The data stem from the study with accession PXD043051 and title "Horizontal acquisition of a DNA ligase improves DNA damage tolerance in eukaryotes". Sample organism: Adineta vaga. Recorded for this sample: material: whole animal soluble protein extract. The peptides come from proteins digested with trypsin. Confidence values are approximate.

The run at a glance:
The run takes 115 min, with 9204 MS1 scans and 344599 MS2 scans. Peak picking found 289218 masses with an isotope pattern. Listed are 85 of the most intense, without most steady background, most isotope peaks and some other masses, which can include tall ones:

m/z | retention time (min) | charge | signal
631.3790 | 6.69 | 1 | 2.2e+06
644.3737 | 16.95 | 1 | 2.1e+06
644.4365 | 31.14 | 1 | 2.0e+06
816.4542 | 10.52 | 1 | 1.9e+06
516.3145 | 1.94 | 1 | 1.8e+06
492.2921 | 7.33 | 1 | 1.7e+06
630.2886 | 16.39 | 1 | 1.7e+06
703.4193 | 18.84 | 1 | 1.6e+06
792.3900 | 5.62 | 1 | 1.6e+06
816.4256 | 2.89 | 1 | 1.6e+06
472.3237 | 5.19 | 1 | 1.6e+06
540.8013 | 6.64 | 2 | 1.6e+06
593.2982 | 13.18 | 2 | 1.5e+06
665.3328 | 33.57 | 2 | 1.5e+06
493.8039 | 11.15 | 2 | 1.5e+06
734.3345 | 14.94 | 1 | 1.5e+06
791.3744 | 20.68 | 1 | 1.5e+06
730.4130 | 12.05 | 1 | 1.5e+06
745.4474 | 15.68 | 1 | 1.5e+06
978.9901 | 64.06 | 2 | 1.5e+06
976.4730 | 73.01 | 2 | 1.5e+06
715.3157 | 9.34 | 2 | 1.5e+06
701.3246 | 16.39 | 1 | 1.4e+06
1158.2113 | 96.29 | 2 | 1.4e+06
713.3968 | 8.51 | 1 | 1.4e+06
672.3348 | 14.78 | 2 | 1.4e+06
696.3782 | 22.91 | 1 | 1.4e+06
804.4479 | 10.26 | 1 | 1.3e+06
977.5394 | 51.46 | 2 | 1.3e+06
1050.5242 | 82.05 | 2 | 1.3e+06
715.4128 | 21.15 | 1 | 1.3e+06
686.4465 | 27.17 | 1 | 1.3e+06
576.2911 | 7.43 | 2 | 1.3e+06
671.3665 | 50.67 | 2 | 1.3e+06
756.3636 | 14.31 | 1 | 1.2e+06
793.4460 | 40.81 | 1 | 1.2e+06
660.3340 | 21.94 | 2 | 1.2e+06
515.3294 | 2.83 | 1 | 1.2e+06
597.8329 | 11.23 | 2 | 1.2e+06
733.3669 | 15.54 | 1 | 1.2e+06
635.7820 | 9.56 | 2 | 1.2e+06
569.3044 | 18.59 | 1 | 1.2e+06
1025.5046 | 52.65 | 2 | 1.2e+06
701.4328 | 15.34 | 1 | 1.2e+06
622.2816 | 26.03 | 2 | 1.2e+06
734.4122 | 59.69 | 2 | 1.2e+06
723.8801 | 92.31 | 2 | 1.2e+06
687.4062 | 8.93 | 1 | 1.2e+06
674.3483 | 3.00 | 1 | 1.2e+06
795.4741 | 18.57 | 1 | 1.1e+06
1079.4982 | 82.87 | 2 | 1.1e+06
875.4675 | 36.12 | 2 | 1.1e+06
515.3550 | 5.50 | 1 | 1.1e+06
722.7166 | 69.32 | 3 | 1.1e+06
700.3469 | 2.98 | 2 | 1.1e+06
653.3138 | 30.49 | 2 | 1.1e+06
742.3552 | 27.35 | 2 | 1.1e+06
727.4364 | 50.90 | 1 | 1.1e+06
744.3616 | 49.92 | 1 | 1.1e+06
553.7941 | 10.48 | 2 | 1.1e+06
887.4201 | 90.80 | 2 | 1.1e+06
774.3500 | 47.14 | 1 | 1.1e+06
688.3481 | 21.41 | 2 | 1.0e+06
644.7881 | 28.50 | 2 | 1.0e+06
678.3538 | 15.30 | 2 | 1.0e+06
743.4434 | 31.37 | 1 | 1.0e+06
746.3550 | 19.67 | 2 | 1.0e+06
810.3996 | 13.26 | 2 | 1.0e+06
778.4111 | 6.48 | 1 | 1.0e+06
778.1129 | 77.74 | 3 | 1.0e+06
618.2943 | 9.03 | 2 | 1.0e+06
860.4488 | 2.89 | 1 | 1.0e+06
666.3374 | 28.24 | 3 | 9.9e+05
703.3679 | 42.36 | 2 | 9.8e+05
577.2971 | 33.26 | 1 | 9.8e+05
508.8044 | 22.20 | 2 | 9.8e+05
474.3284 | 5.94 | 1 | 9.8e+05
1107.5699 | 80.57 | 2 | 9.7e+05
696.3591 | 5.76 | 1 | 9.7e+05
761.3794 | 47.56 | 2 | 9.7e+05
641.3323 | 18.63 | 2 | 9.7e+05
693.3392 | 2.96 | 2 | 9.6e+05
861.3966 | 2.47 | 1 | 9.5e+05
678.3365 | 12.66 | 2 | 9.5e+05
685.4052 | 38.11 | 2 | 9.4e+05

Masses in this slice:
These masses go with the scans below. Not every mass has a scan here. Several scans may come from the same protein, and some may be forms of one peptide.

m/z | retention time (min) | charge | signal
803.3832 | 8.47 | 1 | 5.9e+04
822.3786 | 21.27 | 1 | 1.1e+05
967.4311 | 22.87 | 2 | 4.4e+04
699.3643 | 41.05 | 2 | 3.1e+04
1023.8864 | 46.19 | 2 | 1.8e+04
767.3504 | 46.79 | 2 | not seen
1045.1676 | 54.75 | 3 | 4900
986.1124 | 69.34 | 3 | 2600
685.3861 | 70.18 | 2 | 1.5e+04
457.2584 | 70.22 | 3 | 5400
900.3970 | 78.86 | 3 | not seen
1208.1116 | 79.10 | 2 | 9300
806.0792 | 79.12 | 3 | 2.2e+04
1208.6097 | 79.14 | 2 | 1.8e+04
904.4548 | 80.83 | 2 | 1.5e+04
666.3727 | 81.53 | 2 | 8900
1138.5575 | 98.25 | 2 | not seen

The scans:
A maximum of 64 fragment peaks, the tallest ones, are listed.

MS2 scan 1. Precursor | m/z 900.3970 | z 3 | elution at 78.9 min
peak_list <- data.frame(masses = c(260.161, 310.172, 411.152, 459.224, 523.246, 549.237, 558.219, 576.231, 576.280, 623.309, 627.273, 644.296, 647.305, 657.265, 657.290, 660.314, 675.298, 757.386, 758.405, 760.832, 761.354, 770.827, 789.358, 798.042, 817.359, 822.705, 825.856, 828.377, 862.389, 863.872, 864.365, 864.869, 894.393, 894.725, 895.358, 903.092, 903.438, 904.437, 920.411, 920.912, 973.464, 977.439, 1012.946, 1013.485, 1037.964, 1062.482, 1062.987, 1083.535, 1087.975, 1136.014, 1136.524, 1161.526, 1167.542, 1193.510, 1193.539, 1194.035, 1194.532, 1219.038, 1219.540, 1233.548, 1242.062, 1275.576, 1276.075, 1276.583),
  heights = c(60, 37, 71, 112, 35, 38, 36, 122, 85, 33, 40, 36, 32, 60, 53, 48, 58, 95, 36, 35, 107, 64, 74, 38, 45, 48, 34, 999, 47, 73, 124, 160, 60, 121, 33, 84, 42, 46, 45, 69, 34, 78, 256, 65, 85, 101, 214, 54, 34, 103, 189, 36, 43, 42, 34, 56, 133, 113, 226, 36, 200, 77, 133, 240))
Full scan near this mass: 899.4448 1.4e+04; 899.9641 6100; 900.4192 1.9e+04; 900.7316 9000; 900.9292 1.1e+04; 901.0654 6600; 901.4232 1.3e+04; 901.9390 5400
Fragment ions:
310.17: y2 +YK
920.41: y7
770.83: y12++
863.87: y13++ +W
1062.48: y17++
1136.01: y18++ +F
1193.54: y19++ +D
1242.06: y20++ +P
828.38: y20+++
576.23: b5
973.46: b9
1233.55: y20-NH3++
411.15: b4-H2O
558.22: b5-H2O
894.39: prec-H2O+++
894.73: prec-NH3+++
1062.99: y17++ isotope
1136.52: y18++ isotope
1194.04: y19++ isotope
1194.53: y19++ 2nd isotope
Putative IDs:
1. DTPDFIANVWLDNDYC(cam)GQHQYK (0.90)

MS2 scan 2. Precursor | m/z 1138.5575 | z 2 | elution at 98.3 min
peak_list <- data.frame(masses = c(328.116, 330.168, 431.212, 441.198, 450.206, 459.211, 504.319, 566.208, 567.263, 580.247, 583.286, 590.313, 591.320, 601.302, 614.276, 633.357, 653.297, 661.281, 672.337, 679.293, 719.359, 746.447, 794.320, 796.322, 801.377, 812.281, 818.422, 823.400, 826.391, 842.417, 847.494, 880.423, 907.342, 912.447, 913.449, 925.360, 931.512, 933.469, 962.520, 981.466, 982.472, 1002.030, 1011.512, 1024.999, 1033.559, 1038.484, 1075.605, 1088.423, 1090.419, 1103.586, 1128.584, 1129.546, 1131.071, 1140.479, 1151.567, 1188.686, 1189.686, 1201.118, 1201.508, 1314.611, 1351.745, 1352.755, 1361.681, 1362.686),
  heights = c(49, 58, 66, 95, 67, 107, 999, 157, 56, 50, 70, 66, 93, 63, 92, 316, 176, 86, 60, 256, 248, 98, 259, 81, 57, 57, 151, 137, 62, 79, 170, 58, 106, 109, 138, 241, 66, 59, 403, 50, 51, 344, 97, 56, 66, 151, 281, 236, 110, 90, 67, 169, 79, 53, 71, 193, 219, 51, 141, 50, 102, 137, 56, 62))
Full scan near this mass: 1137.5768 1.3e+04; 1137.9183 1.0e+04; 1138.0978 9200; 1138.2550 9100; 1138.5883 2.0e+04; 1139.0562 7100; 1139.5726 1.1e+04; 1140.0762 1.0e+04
Fragment ions:
504.32: y4
633.36: y5 +E
746.45: y6 +L
847.49: y7 +T
962.52: y8 +D
1075.61: y9 +L
1188.69: y10 +I
1351.75: y11 +Y
330.17: b3 +IDT
459.21: b4 +E
679.29: b6 +GY
794.32: b7 +D
925.36: b8 +M
1088.42: b9 +Y
1201.51: b10 +I
441.20: b4-H2O
661.28: b6-H2O
431.21: a4
1129.55: prec-H2O++
1189.69: y10 isotope
1352.76: y11 isotope
Putative IDs:
1. IDTEGYDMYILDTLEPIFK (0.99)

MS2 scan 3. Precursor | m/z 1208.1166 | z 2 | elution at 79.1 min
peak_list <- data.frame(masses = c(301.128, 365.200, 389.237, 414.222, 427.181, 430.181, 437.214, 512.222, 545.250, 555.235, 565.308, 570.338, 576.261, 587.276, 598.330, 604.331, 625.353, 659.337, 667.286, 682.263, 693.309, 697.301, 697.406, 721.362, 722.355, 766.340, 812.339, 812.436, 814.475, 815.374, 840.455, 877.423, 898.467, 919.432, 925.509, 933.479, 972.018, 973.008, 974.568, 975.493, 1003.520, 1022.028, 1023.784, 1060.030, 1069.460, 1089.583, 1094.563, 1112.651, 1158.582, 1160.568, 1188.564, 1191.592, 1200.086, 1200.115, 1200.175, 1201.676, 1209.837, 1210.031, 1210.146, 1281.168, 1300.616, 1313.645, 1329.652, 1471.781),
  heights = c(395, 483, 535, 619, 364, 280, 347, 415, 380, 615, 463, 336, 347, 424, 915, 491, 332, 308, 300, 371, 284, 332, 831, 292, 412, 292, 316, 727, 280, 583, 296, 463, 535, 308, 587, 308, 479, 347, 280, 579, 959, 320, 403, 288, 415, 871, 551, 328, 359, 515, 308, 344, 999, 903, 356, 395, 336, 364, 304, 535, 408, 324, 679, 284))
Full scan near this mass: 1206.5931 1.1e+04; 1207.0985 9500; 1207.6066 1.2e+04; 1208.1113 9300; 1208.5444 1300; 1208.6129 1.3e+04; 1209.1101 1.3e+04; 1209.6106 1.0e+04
Fragment ions:
301.13: b2 +YH
414.22: b3 +I
598.33: b5 +AL
697.41: b6 +V
812.44: b7 +D
975.49: b8 +Y
925.51: y8-NH3
570.34: a5
Putative IDs:
1. YHIALVDYLPAGC(cam)EPLNTQLK (0.90)

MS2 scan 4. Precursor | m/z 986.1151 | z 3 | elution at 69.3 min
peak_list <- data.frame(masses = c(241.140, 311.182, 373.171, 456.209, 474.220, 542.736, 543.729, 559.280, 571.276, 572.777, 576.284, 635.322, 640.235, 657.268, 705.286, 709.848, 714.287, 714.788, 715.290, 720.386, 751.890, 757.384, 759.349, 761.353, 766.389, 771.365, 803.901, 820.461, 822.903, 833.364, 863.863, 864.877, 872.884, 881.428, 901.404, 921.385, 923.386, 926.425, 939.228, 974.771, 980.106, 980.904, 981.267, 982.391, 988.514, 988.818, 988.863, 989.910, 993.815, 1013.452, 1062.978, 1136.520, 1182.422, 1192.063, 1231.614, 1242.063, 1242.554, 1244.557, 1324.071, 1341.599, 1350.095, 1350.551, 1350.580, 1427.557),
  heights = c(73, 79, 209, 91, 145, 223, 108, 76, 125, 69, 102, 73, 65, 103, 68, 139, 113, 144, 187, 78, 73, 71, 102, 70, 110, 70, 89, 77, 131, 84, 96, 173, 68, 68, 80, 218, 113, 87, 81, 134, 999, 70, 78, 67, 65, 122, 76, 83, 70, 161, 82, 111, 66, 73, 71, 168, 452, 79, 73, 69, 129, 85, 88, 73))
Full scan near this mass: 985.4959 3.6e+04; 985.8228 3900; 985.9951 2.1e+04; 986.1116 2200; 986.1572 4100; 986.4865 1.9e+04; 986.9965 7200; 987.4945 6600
Fragment ions:
1427.56: y11
714.29: y11++
863.86: y13++ +WL
1242.06: y20++
1350.10: y22++ +DT
373.17: b3 +EKD
474.22: b4 +T
571.28: b5 +P
833.36: b7 +DF
822.90: b14++
1324.07: b22++
705.29: y11-H2O++
1341.60: y22-NH3++
456.21: b4-H2O
980.11: prec-H2O+++
714.79: y11++ isotope
715.29: y11++ 2nd isotope
1242.55: y20++ isotope
Putative IDs:
1. EKDTPDFIANVWLDNDYC(cam)GQHQYK (0.90)

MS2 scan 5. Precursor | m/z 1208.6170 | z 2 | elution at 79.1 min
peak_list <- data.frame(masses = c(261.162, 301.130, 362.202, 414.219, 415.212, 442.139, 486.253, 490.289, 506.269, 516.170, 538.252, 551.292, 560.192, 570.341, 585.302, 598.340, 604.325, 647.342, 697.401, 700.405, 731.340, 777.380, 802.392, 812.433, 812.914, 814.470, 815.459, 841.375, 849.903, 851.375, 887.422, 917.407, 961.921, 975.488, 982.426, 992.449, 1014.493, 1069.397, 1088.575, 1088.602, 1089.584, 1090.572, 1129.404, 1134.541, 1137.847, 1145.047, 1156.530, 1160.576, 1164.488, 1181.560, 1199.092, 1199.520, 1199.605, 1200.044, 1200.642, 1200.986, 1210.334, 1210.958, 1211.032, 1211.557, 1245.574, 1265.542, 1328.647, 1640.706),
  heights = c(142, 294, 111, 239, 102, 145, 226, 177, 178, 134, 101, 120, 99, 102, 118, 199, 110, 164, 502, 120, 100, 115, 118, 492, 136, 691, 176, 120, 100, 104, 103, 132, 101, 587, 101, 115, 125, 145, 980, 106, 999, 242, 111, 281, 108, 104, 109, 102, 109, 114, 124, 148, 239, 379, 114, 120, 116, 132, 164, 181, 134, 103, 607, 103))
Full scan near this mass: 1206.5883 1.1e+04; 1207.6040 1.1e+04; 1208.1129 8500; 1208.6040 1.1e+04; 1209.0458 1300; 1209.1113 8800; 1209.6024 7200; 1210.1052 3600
Fragment ions: no assignments
Putative IDs: no confident match

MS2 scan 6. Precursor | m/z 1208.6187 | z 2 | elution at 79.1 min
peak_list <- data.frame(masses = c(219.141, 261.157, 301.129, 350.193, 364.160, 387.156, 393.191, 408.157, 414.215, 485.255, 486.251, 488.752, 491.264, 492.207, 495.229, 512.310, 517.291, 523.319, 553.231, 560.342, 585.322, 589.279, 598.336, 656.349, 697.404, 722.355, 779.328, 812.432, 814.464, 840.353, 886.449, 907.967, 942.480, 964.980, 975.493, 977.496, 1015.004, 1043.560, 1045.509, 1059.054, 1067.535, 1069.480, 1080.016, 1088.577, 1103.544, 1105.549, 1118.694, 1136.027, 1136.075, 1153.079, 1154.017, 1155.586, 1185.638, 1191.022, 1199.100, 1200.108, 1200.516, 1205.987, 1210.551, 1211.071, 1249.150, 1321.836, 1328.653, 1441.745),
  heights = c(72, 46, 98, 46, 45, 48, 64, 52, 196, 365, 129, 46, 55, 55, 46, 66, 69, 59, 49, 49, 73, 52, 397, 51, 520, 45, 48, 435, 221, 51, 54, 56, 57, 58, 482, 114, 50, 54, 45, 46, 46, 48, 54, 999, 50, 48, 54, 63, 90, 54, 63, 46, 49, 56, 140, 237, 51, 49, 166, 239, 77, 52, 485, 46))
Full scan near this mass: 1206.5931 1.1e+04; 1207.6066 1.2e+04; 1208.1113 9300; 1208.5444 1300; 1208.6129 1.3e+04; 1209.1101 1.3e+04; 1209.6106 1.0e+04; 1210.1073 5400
Fragment ions: no assignments
Putative IDs: no peptide assigned

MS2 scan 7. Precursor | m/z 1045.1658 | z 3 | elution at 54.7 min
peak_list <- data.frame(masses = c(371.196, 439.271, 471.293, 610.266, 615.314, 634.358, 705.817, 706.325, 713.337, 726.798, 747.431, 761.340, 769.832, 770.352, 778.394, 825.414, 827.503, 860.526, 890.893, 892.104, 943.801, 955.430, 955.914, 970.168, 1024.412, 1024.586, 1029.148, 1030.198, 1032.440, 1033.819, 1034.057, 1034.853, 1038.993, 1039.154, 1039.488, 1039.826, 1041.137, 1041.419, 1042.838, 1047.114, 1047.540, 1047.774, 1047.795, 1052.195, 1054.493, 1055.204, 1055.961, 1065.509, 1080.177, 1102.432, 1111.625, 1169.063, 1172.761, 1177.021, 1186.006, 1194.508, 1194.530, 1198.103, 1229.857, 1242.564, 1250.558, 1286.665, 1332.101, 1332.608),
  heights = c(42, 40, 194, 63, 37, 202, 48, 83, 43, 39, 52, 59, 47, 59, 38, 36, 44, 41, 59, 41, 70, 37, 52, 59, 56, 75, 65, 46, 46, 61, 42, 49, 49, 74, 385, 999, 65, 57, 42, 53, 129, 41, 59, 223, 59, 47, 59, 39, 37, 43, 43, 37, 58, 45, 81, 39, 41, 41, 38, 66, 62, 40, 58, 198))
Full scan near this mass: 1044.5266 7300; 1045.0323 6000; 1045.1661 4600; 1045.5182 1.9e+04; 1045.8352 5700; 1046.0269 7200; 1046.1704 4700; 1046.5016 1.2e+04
Fragment ions:
471.29: y4
634.36: y5 +Y
747.43: y6 +L
860.53: y7 +L
1024.41: b8
705.82: b12++
769.83: b13++ +Q
890.89: b16++ +GAN
955.43: b17++ +E
1055.96: b19++ +NS
1250.56: b22++ +YLL
1332.10: b23++ +Y
610.27: b10-NH3++
761.34: b13-NH3++
1039.15: prec-H2O+++
1039.49: prec-NH3+++
1039.83: prec-NH3+++ isotope
Putative IDs:
1. QEGC(cam)QHFHLVSSQGANENSYLLYPQVK (0.90)

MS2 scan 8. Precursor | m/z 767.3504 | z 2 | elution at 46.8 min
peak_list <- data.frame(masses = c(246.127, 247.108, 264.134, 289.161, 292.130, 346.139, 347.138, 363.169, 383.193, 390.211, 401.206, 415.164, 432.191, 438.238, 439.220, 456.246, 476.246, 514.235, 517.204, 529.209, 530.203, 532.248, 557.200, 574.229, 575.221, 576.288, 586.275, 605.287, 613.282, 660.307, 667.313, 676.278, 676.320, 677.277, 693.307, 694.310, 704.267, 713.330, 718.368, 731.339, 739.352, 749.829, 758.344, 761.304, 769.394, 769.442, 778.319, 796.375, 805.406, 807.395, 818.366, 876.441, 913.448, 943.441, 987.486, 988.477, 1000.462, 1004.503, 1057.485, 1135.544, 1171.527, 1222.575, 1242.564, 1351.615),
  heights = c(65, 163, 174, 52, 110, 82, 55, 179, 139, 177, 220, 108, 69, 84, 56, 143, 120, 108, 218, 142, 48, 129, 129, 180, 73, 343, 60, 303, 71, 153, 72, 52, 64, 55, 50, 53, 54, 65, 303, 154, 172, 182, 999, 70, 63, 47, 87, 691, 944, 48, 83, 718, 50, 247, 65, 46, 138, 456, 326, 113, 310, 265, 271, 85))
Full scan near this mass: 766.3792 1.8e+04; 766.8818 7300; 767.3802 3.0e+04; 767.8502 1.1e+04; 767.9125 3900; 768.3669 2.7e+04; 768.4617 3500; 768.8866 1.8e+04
Fragment ions:
289.16: y2 +NR
390.21: y3 +T
576.29: y4 +W
739.35: y5 +Y
796.38: y6 +G
943.44: y7 +F
1000.46: y8 +G
1057.49: y9 +G
1171.53: y10 +N
586.28: y10++
363.17: b3 +QFS
694.31: y12-H2O++
346.14: b3-NH3
517.20: b5-NH3
574.23: b6-NH3
778.32: b8-NH3
758.34: prec-H2O++
Putative IDs:
1. QFSNGGFGYWTNR (0.99)

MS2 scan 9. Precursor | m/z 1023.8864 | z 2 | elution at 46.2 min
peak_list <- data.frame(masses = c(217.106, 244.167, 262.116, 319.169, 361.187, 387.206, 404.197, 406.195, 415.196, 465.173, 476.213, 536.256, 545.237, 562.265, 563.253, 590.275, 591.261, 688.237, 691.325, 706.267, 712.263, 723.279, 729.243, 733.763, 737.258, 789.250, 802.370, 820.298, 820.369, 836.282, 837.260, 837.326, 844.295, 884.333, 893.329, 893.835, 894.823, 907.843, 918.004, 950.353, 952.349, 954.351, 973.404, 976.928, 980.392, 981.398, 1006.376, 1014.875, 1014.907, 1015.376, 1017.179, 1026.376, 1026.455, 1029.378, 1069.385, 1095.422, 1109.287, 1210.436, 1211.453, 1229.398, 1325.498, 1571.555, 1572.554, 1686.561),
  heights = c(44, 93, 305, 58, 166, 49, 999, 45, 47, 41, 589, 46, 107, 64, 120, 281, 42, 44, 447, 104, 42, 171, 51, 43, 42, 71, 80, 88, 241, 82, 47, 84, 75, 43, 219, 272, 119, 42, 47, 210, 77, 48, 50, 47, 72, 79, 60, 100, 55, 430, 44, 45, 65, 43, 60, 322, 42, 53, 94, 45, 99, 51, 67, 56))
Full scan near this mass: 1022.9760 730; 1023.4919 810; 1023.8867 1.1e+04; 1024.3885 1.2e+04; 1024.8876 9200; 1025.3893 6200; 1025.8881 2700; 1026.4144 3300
Fragment ions:
244.17: y2 +PK
404.20: y3 +C(cam)
590.28: y4 +W
691.33: y5 +T
820.37: y6 +E
980.39: y7 +C(cam)
1095.42: y8 +D
1210.44: y9 +D
1571.56: y12 +SC(cam)N
1686.56: y13 +D
893.33: y14++ +V
950.35: y15++ +N
262.12: b2 +FN
361.19: b3 +V
476.21: b4 +D
563.25: b5 +S
723.28: b6 +C(cam)
837.33: b7 +N
952.35: b8 +D
802.37: y6-H2O
733.76: y11-H2O++
884.33: y14-H2O++
545.24: b5-H2O
820.30: b7-NH3
1014.88: prec-H2O++
1015.38: prec-NH3++
893.84: y14++ isotope
981.40: y7 isotope
1572.55: y12 isotope
Putative IDs:
1. FNVDSC(cam)NDDC(cam)ETWC(cam)PK (0.99)

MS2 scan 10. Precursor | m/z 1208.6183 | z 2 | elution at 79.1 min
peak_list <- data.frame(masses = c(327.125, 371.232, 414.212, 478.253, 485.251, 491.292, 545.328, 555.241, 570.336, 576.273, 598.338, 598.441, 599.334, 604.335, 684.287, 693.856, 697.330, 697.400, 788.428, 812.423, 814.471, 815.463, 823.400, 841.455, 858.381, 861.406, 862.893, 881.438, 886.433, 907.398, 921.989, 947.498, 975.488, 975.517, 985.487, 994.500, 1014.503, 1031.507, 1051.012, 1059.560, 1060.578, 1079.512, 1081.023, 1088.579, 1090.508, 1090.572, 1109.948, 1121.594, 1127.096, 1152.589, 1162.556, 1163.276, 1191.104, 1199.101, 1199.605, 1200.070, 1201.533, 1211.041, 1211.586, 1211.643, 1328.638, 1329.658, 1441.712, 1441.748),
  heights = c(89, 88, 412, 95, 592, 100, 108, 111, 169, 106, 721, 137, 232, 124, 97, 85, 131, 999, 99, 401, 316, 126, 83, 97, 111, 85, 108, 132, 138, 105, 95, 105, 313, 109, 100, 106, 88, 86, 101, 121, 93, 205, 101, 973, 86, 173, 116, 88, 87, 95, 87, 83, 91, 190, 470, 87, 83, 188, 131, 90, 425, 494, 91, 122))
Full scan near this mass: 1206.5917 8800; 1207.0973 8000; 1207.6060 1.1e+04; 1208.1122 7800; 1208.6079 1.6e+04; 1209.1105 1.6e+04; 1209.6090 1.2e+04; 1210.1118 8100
Fragment ions: no assignments
Putative IDs: unknown

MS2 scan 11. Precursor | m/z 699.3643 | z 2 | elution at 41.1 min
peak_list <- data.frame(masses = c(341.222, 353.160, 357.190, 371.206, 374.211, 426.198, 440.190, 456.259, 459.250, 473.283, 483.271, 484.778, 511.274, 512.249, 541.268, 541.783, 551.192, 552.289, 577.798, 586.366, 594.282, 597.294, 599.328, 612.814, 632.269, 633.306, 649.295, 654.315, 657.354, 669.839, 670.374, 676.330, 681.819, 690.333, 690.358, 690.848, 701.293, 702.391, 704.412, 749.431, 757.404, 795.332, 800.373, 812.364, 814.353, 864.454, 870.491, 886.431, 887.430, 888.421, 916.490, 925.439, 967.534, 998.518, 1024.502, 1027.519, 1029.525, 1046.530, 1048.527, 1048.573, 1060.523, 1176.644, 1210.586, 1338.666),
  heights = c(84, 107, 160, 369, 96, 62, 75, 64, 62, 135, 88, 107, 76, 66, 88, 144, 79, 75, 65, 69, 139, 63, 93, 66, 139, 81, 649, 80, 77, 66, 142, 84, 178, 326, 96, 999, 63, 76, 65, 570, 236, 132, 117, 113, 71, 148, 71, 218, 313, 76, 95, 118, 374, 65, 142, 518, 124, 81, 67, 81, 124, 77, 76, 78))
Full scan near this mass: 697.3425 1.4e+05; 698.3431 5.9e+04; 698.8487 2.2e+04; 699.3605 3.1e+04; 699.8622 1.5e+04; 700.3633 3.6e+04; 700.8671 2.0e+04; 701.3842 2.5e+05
Fragment ions: no assignments
Putative IDs: none found

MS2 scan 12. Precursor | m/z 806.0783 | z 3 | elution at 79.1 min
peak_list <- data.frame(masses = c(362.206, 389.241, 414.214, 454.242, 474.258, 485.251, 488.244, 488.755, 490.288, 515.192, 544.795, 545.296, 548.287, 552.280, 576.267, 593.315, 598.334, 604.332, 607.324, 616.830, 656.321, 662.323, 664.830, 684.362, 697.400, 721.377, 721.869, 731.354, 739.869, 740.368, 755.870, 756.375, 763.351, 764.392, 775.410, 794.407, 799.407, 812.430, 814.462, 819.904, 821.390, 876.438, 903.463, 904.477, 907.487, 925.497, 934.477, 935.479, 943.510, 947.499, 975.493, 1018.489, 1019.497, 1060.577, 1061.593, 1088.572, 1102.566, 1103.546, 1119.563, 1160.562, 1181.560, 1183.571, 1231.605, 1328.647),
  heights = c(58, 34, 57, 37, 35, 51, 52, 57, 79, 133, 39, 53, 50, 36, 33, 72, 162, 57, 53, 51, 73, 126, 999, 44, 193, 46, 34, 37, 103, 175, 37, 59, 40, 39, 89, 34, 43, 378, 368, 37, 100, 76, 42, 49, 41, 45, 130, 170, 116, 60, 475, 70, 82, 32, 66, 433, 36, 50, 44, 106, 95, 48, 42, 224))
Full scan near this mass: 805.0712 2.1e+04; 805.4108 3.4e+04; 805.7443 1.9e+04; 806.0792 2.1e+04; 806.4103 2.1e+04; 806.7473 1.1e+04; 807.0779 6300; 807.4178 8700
Compared with scan 3, the neutral mass is about 0.99 Da heavier. Recurring here: that scan's b3, b5, b6, b7 and b8.
Fragment ions:
389.24: y3 +Q(deam)LK
490.29: y4 +T
604.33: y5 +N
814.46: y7 +PL
943.51: y8 +E
1103.55: y9 +C(cam)
552.28: y9++
1160.56: y10 +G
1231.61: y11 +A
1328.65: y12 +P
664.83: y12++
721.38: y13++ +L
414.21: b3 +YHI
485.25: b4 +A
598.33: b5 +L
697.40: b6 +V
812.43: b7 +D
975.49: b8 +Y
488.24: b8++
1088.57: b9 +L
544.80: b9++
593.32: b10++ +P
925.50: y8-H2O
656.32: y12-NH3++
794.41: b7-H2O
947.50: a8
1060.58: a9
515.19: PAGC(cam)E internal
Putative IDs:
1. YHIALVDYLPAGC(cam)EPLNTQ(deam)LK (0.95)

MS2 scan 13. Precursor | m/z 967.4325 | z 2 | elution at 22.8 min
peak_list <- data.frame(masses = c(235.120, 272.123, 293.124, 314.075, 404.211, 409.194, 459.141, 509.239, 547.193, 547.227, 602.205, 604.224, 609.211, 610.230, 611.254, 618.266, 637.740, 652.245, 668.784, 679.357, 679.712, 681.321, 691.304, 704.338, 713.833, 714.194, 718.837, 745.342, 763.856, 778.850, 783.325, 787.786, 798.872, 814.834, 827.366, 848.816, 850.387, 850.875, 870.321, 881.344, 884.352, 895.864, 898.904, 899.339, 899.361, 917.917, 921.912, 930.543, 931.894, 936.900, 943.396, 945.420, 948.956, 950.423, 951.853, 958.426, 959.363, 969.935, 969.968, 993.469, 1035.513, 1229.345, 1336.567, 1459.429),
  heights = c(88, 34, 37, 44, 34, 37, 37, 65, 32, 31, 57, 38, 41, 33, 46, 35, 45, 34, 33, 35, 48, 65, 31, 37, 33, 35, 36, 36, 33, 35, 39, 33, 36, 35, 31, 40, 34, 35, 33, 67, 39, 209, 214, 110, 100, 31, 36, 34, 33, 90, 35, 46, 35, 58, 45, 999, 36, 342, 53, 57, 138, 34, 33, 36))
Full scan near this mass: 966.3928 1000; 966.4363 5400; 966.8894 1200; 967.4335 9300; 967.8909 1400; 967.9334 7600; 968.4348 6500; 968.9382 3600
Fragment ions: no assignments
Putative IDs: no confident match

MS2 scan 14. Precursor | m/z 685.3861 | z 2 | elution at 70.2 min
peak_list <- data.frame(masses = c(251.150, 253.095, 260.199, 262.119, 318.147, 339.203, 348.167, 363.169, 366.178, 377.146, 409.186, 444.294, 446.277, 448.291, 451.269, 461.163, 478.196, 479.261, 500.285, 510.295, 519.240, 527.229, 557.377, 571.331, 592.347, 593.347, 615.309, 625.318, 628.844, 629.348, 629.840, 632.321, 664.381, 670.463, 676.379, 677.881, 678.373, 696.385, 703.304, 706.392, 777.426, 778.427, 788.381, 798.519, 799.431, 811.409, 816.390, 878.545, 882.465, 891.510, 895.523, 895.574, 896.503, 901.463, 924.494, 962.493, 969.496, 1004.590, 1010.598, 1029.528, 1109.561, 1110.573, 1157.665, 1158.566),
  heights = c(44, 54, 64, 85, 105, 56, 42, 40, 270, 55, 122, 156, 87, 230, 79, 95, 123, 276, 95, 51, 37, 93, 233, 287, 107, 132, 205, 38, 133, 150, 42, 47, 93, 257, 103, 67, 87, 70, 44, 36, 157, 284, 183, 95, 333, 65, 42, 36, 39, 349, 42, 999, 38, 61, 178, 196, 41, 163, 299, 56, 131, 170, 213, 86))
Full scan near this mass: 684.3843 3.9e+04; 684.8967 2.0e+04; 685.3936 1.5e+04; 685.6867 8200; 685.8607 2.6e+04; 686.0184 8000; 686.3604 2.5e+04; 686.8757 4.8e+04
Fragment ions:
260.20: y2 +IK
446.28: y3 +W
593.35: y4 +F
664.38: y5 +A
778.43: y6 +N
891.51: y7 +L
1004.59: y8 +L
571.33: y9++ +H
628.84: y10++ +D
366.18: b3 +IDH
479.26: b4 +L
592.35: b5 +L
706.39: b6 +N
777.43: b7 +A
924.49: b8 +F
1110.57: b9 +W
348.17: b3-H2O
451.27: a4
896.50: a8
676.38: prec-H2O++
629.35: y10++ isotope
Putative IDs:
1. IDHLLNAFWIK (0.99)

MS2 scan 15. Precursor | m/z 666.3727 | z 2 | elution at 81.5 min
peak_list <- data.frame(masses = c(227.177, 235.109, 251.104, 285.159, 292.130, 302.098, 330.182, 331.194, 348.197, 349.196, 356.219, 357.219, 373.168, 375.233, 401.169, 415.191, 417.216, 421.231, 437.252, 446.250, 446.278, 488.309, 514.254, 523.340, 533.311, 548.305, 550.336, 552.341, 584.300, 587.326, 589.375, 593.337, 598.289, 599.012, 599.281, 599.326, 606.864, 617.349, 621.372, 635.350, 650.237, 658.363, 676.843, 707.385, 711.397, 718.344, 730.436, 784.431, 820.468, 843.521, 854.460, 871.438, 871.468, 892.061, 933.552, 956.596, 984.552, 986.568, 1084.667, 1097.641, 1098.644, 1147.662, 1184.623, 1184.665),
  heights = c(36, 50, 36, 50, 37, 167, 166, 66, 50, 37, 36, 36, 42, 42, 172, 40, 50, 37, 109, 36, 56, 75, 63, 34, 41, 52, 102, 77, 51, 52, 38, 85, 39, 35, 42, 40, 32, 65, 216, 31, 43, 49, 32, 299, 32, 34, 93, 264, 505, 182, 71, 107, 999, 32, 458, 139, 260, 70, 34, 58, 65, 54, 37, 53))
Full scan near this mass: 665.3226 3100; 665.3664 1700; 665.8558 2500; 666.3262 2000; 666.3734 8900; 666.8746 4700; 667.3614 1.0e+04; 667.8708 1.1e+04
Fragment ions:
437.25: y3 +YVR
550.34: y4 +L
621.37: y5 +A
784.43: y6 +Y
871.47: y7 +S
984.55: y8 +I
1097.64: y9 +L
1184.67: y10 +S
235.11: b2 +FS
348.20: b3 +L
548.31: b5 +IS
533.31: y4-NH3
330.18: b3-H2O
1098.64: y9 isotope
Putative IDs:
1. FSLISYALYVR (0.99)

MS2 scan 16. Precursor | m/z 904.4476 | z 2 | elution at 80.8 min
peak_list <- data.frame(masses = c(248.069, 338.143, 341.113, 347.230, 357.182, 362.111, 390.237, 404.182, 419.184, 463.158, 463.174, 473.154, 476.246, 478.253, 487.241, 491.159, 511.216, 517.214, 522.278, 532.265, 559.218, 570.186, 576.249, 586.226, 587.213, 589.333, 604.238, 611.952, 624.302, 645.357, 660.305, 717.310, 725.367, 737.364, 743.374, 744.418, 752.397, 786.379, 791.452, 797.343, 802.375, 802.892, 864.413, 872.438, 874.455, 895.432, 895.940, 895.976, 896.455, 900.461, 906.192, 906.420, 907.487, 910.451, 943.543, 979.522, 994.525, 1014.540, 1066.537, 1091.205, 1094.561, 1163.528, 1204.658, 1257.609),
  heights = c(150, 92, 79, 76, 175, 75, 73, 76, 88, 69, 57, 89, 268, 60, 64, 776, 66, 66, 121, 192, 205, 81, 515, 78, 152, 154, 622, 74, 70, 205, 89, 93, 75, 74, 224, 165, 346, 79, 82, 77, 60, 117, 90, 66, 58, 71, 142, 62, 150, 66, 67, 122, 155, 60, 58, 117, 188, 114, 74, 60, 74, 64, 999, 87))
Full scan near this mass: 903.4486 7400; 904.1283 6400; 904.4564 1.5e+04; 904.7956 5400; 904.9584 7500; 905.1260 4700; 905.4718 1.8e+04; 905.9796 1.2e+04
Fragment ions:
476.25: y6
589.33: y7 +I
752.40: y8 +Y
979.52: y10 +NL
1094.56: y11 +D
1257.61: y12 +Y
737.36: y14-H2O++
532.27: b5-H2O
895.43: prec-NH3++
895.94: prec-NH3++ isotope
Putative IDs:
1. LAMSFYDNLYIAGGSGK isolated at M+1 (0.90)

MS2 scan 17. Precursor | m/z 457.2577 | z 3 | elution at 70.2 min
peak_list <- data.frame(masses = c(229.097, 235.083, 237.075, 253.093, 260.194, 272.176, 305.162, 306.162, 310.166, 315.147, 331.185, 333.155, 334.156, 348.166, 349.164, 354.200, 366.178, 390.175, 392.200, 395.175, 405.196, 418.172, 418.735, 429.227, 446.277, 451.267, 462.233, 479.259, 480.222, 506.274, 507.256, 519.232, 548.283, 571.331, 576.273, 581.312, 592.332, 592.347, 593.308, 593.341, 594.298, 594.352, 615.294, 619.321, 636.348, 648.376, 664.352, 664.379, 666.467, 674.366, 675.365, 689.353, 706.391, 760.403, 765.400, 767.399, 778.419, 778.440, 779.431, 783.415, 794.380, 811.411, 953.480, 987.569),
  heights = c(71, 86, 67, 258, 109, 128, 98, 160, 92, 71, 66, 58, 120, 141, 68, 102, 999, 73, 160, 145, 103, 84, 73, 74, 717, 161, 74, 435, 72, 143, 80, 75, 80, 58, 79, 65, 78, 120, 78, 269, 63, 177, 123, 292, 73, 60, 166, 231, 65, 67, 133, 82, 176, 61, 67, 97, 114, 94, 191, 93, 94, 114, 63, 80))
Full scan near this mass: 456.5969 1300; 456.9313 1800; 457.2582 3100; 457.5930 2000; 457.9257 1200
The same neutral mass as scan 14, in a different charge state and at about the same time. The peaks in common include that scan's b5, b6, y2, y3, y4, y5, y6 and y9++.
Fragment ions:
260.19: y2 +IK
446.28: y3 +W
593.34: y4 +F
664.38: y5 +A
778.42: y6 +N
571.33: y9++ +HLL
366.18: b3 +IDH
479.26: b4 +L
592.35: b5 +L
706.39: b6 +N
987.57: y8-NH3
348.17: b3-H2O
689.35: b6-NH3
760.40: b7-NH3
451.27: a4
253.09: DH internal
306.16: FW-CO internal
333.16: NAF internal
334.16: FW internal
519.23: NAFW internal
Putative IDs:
1. IDHLLNAFWIK (0.99)

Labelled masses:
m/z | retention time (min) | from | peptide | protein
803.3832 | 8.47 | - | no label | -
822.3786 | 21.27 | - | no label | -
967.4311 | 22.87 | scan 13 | no label | -
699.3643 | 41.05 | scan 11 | no label | -
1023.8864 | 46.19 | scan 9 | FNVDSC(cam)NDDC(cam)ETWC(cam)PK | Uncharacterized protein (A0A814T905)
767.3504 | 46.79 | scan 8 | QFSNGGFGYWTNR | Uncharacterized protein (A0A819AWB2)
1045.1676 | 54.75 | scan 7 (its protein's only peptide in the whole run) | QEGC(cam)QHFHLVSSQGANENSYLLYPQVK | Protein HTATIP2 (A0A814K8C5) (rests on one peptide)
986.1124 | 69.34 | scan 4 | EKDTPDFIANVWLDNDYC(cam)GQHQYK | Uncharacterized protein (A0A819AWB2)
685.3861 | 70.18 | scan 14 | IDHLLNAFWIK | Uncharacterized protein (A0A814T905)
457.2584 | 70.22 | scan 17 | IDHLLNAFWIK | Uncharacterized protein (A0A814T905)
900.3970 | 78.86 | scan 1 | DTPDFIANVWLDNDYC(cam)GQHQYK | Uncharacterized protein (A0A819AWB2)
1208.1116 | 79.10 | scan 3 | YHIALVDYLPAGC(cam)EPLNTQLK | Uncharacterized protein (A0A819AWB2)
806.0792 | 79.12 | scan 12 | YHIALVDYLPAGC(cam)EPLNTQ(deam)LK | Uncharacterized protein (A0A819AWB2)
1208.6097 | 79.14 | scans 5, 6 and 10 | no label | -
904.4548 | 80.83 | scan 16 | LAMSFYDNLYIAGGSGK isolated at M+1 | Uncharacterized protein (A0A819AWB2)
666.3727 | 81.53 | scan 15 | FSLISYALYVR | Uncharacterized protein (A0A819AWB2)
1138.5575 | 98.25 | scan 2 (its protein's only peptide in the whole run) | IDTEGYDMYILDTLEPIFK | Methyltransferase FkbM domain-containing protein (A0A815SVP0) (rests on one peptide)

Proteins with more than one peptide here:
- Scans 1, 3, 4, 8, 12, 15 and 16: 6 peptides of Uncharacterized protein (KXQ929_LOCUS16433, A0A819AWB2, Adineta steineri). These scans cover residues 1051-1067, 1609-1621, 1683-1693, 1834-1857 and 1966-1986 of its 2081 residues.
- Scans 9, 14 and 17: 2 peptides of Uncharacterized protein (EDS130_LOCUS26320, A0A814T905, Adineta ricciae). These scans cover residues 83-98 and 153-163 of its 184 residues.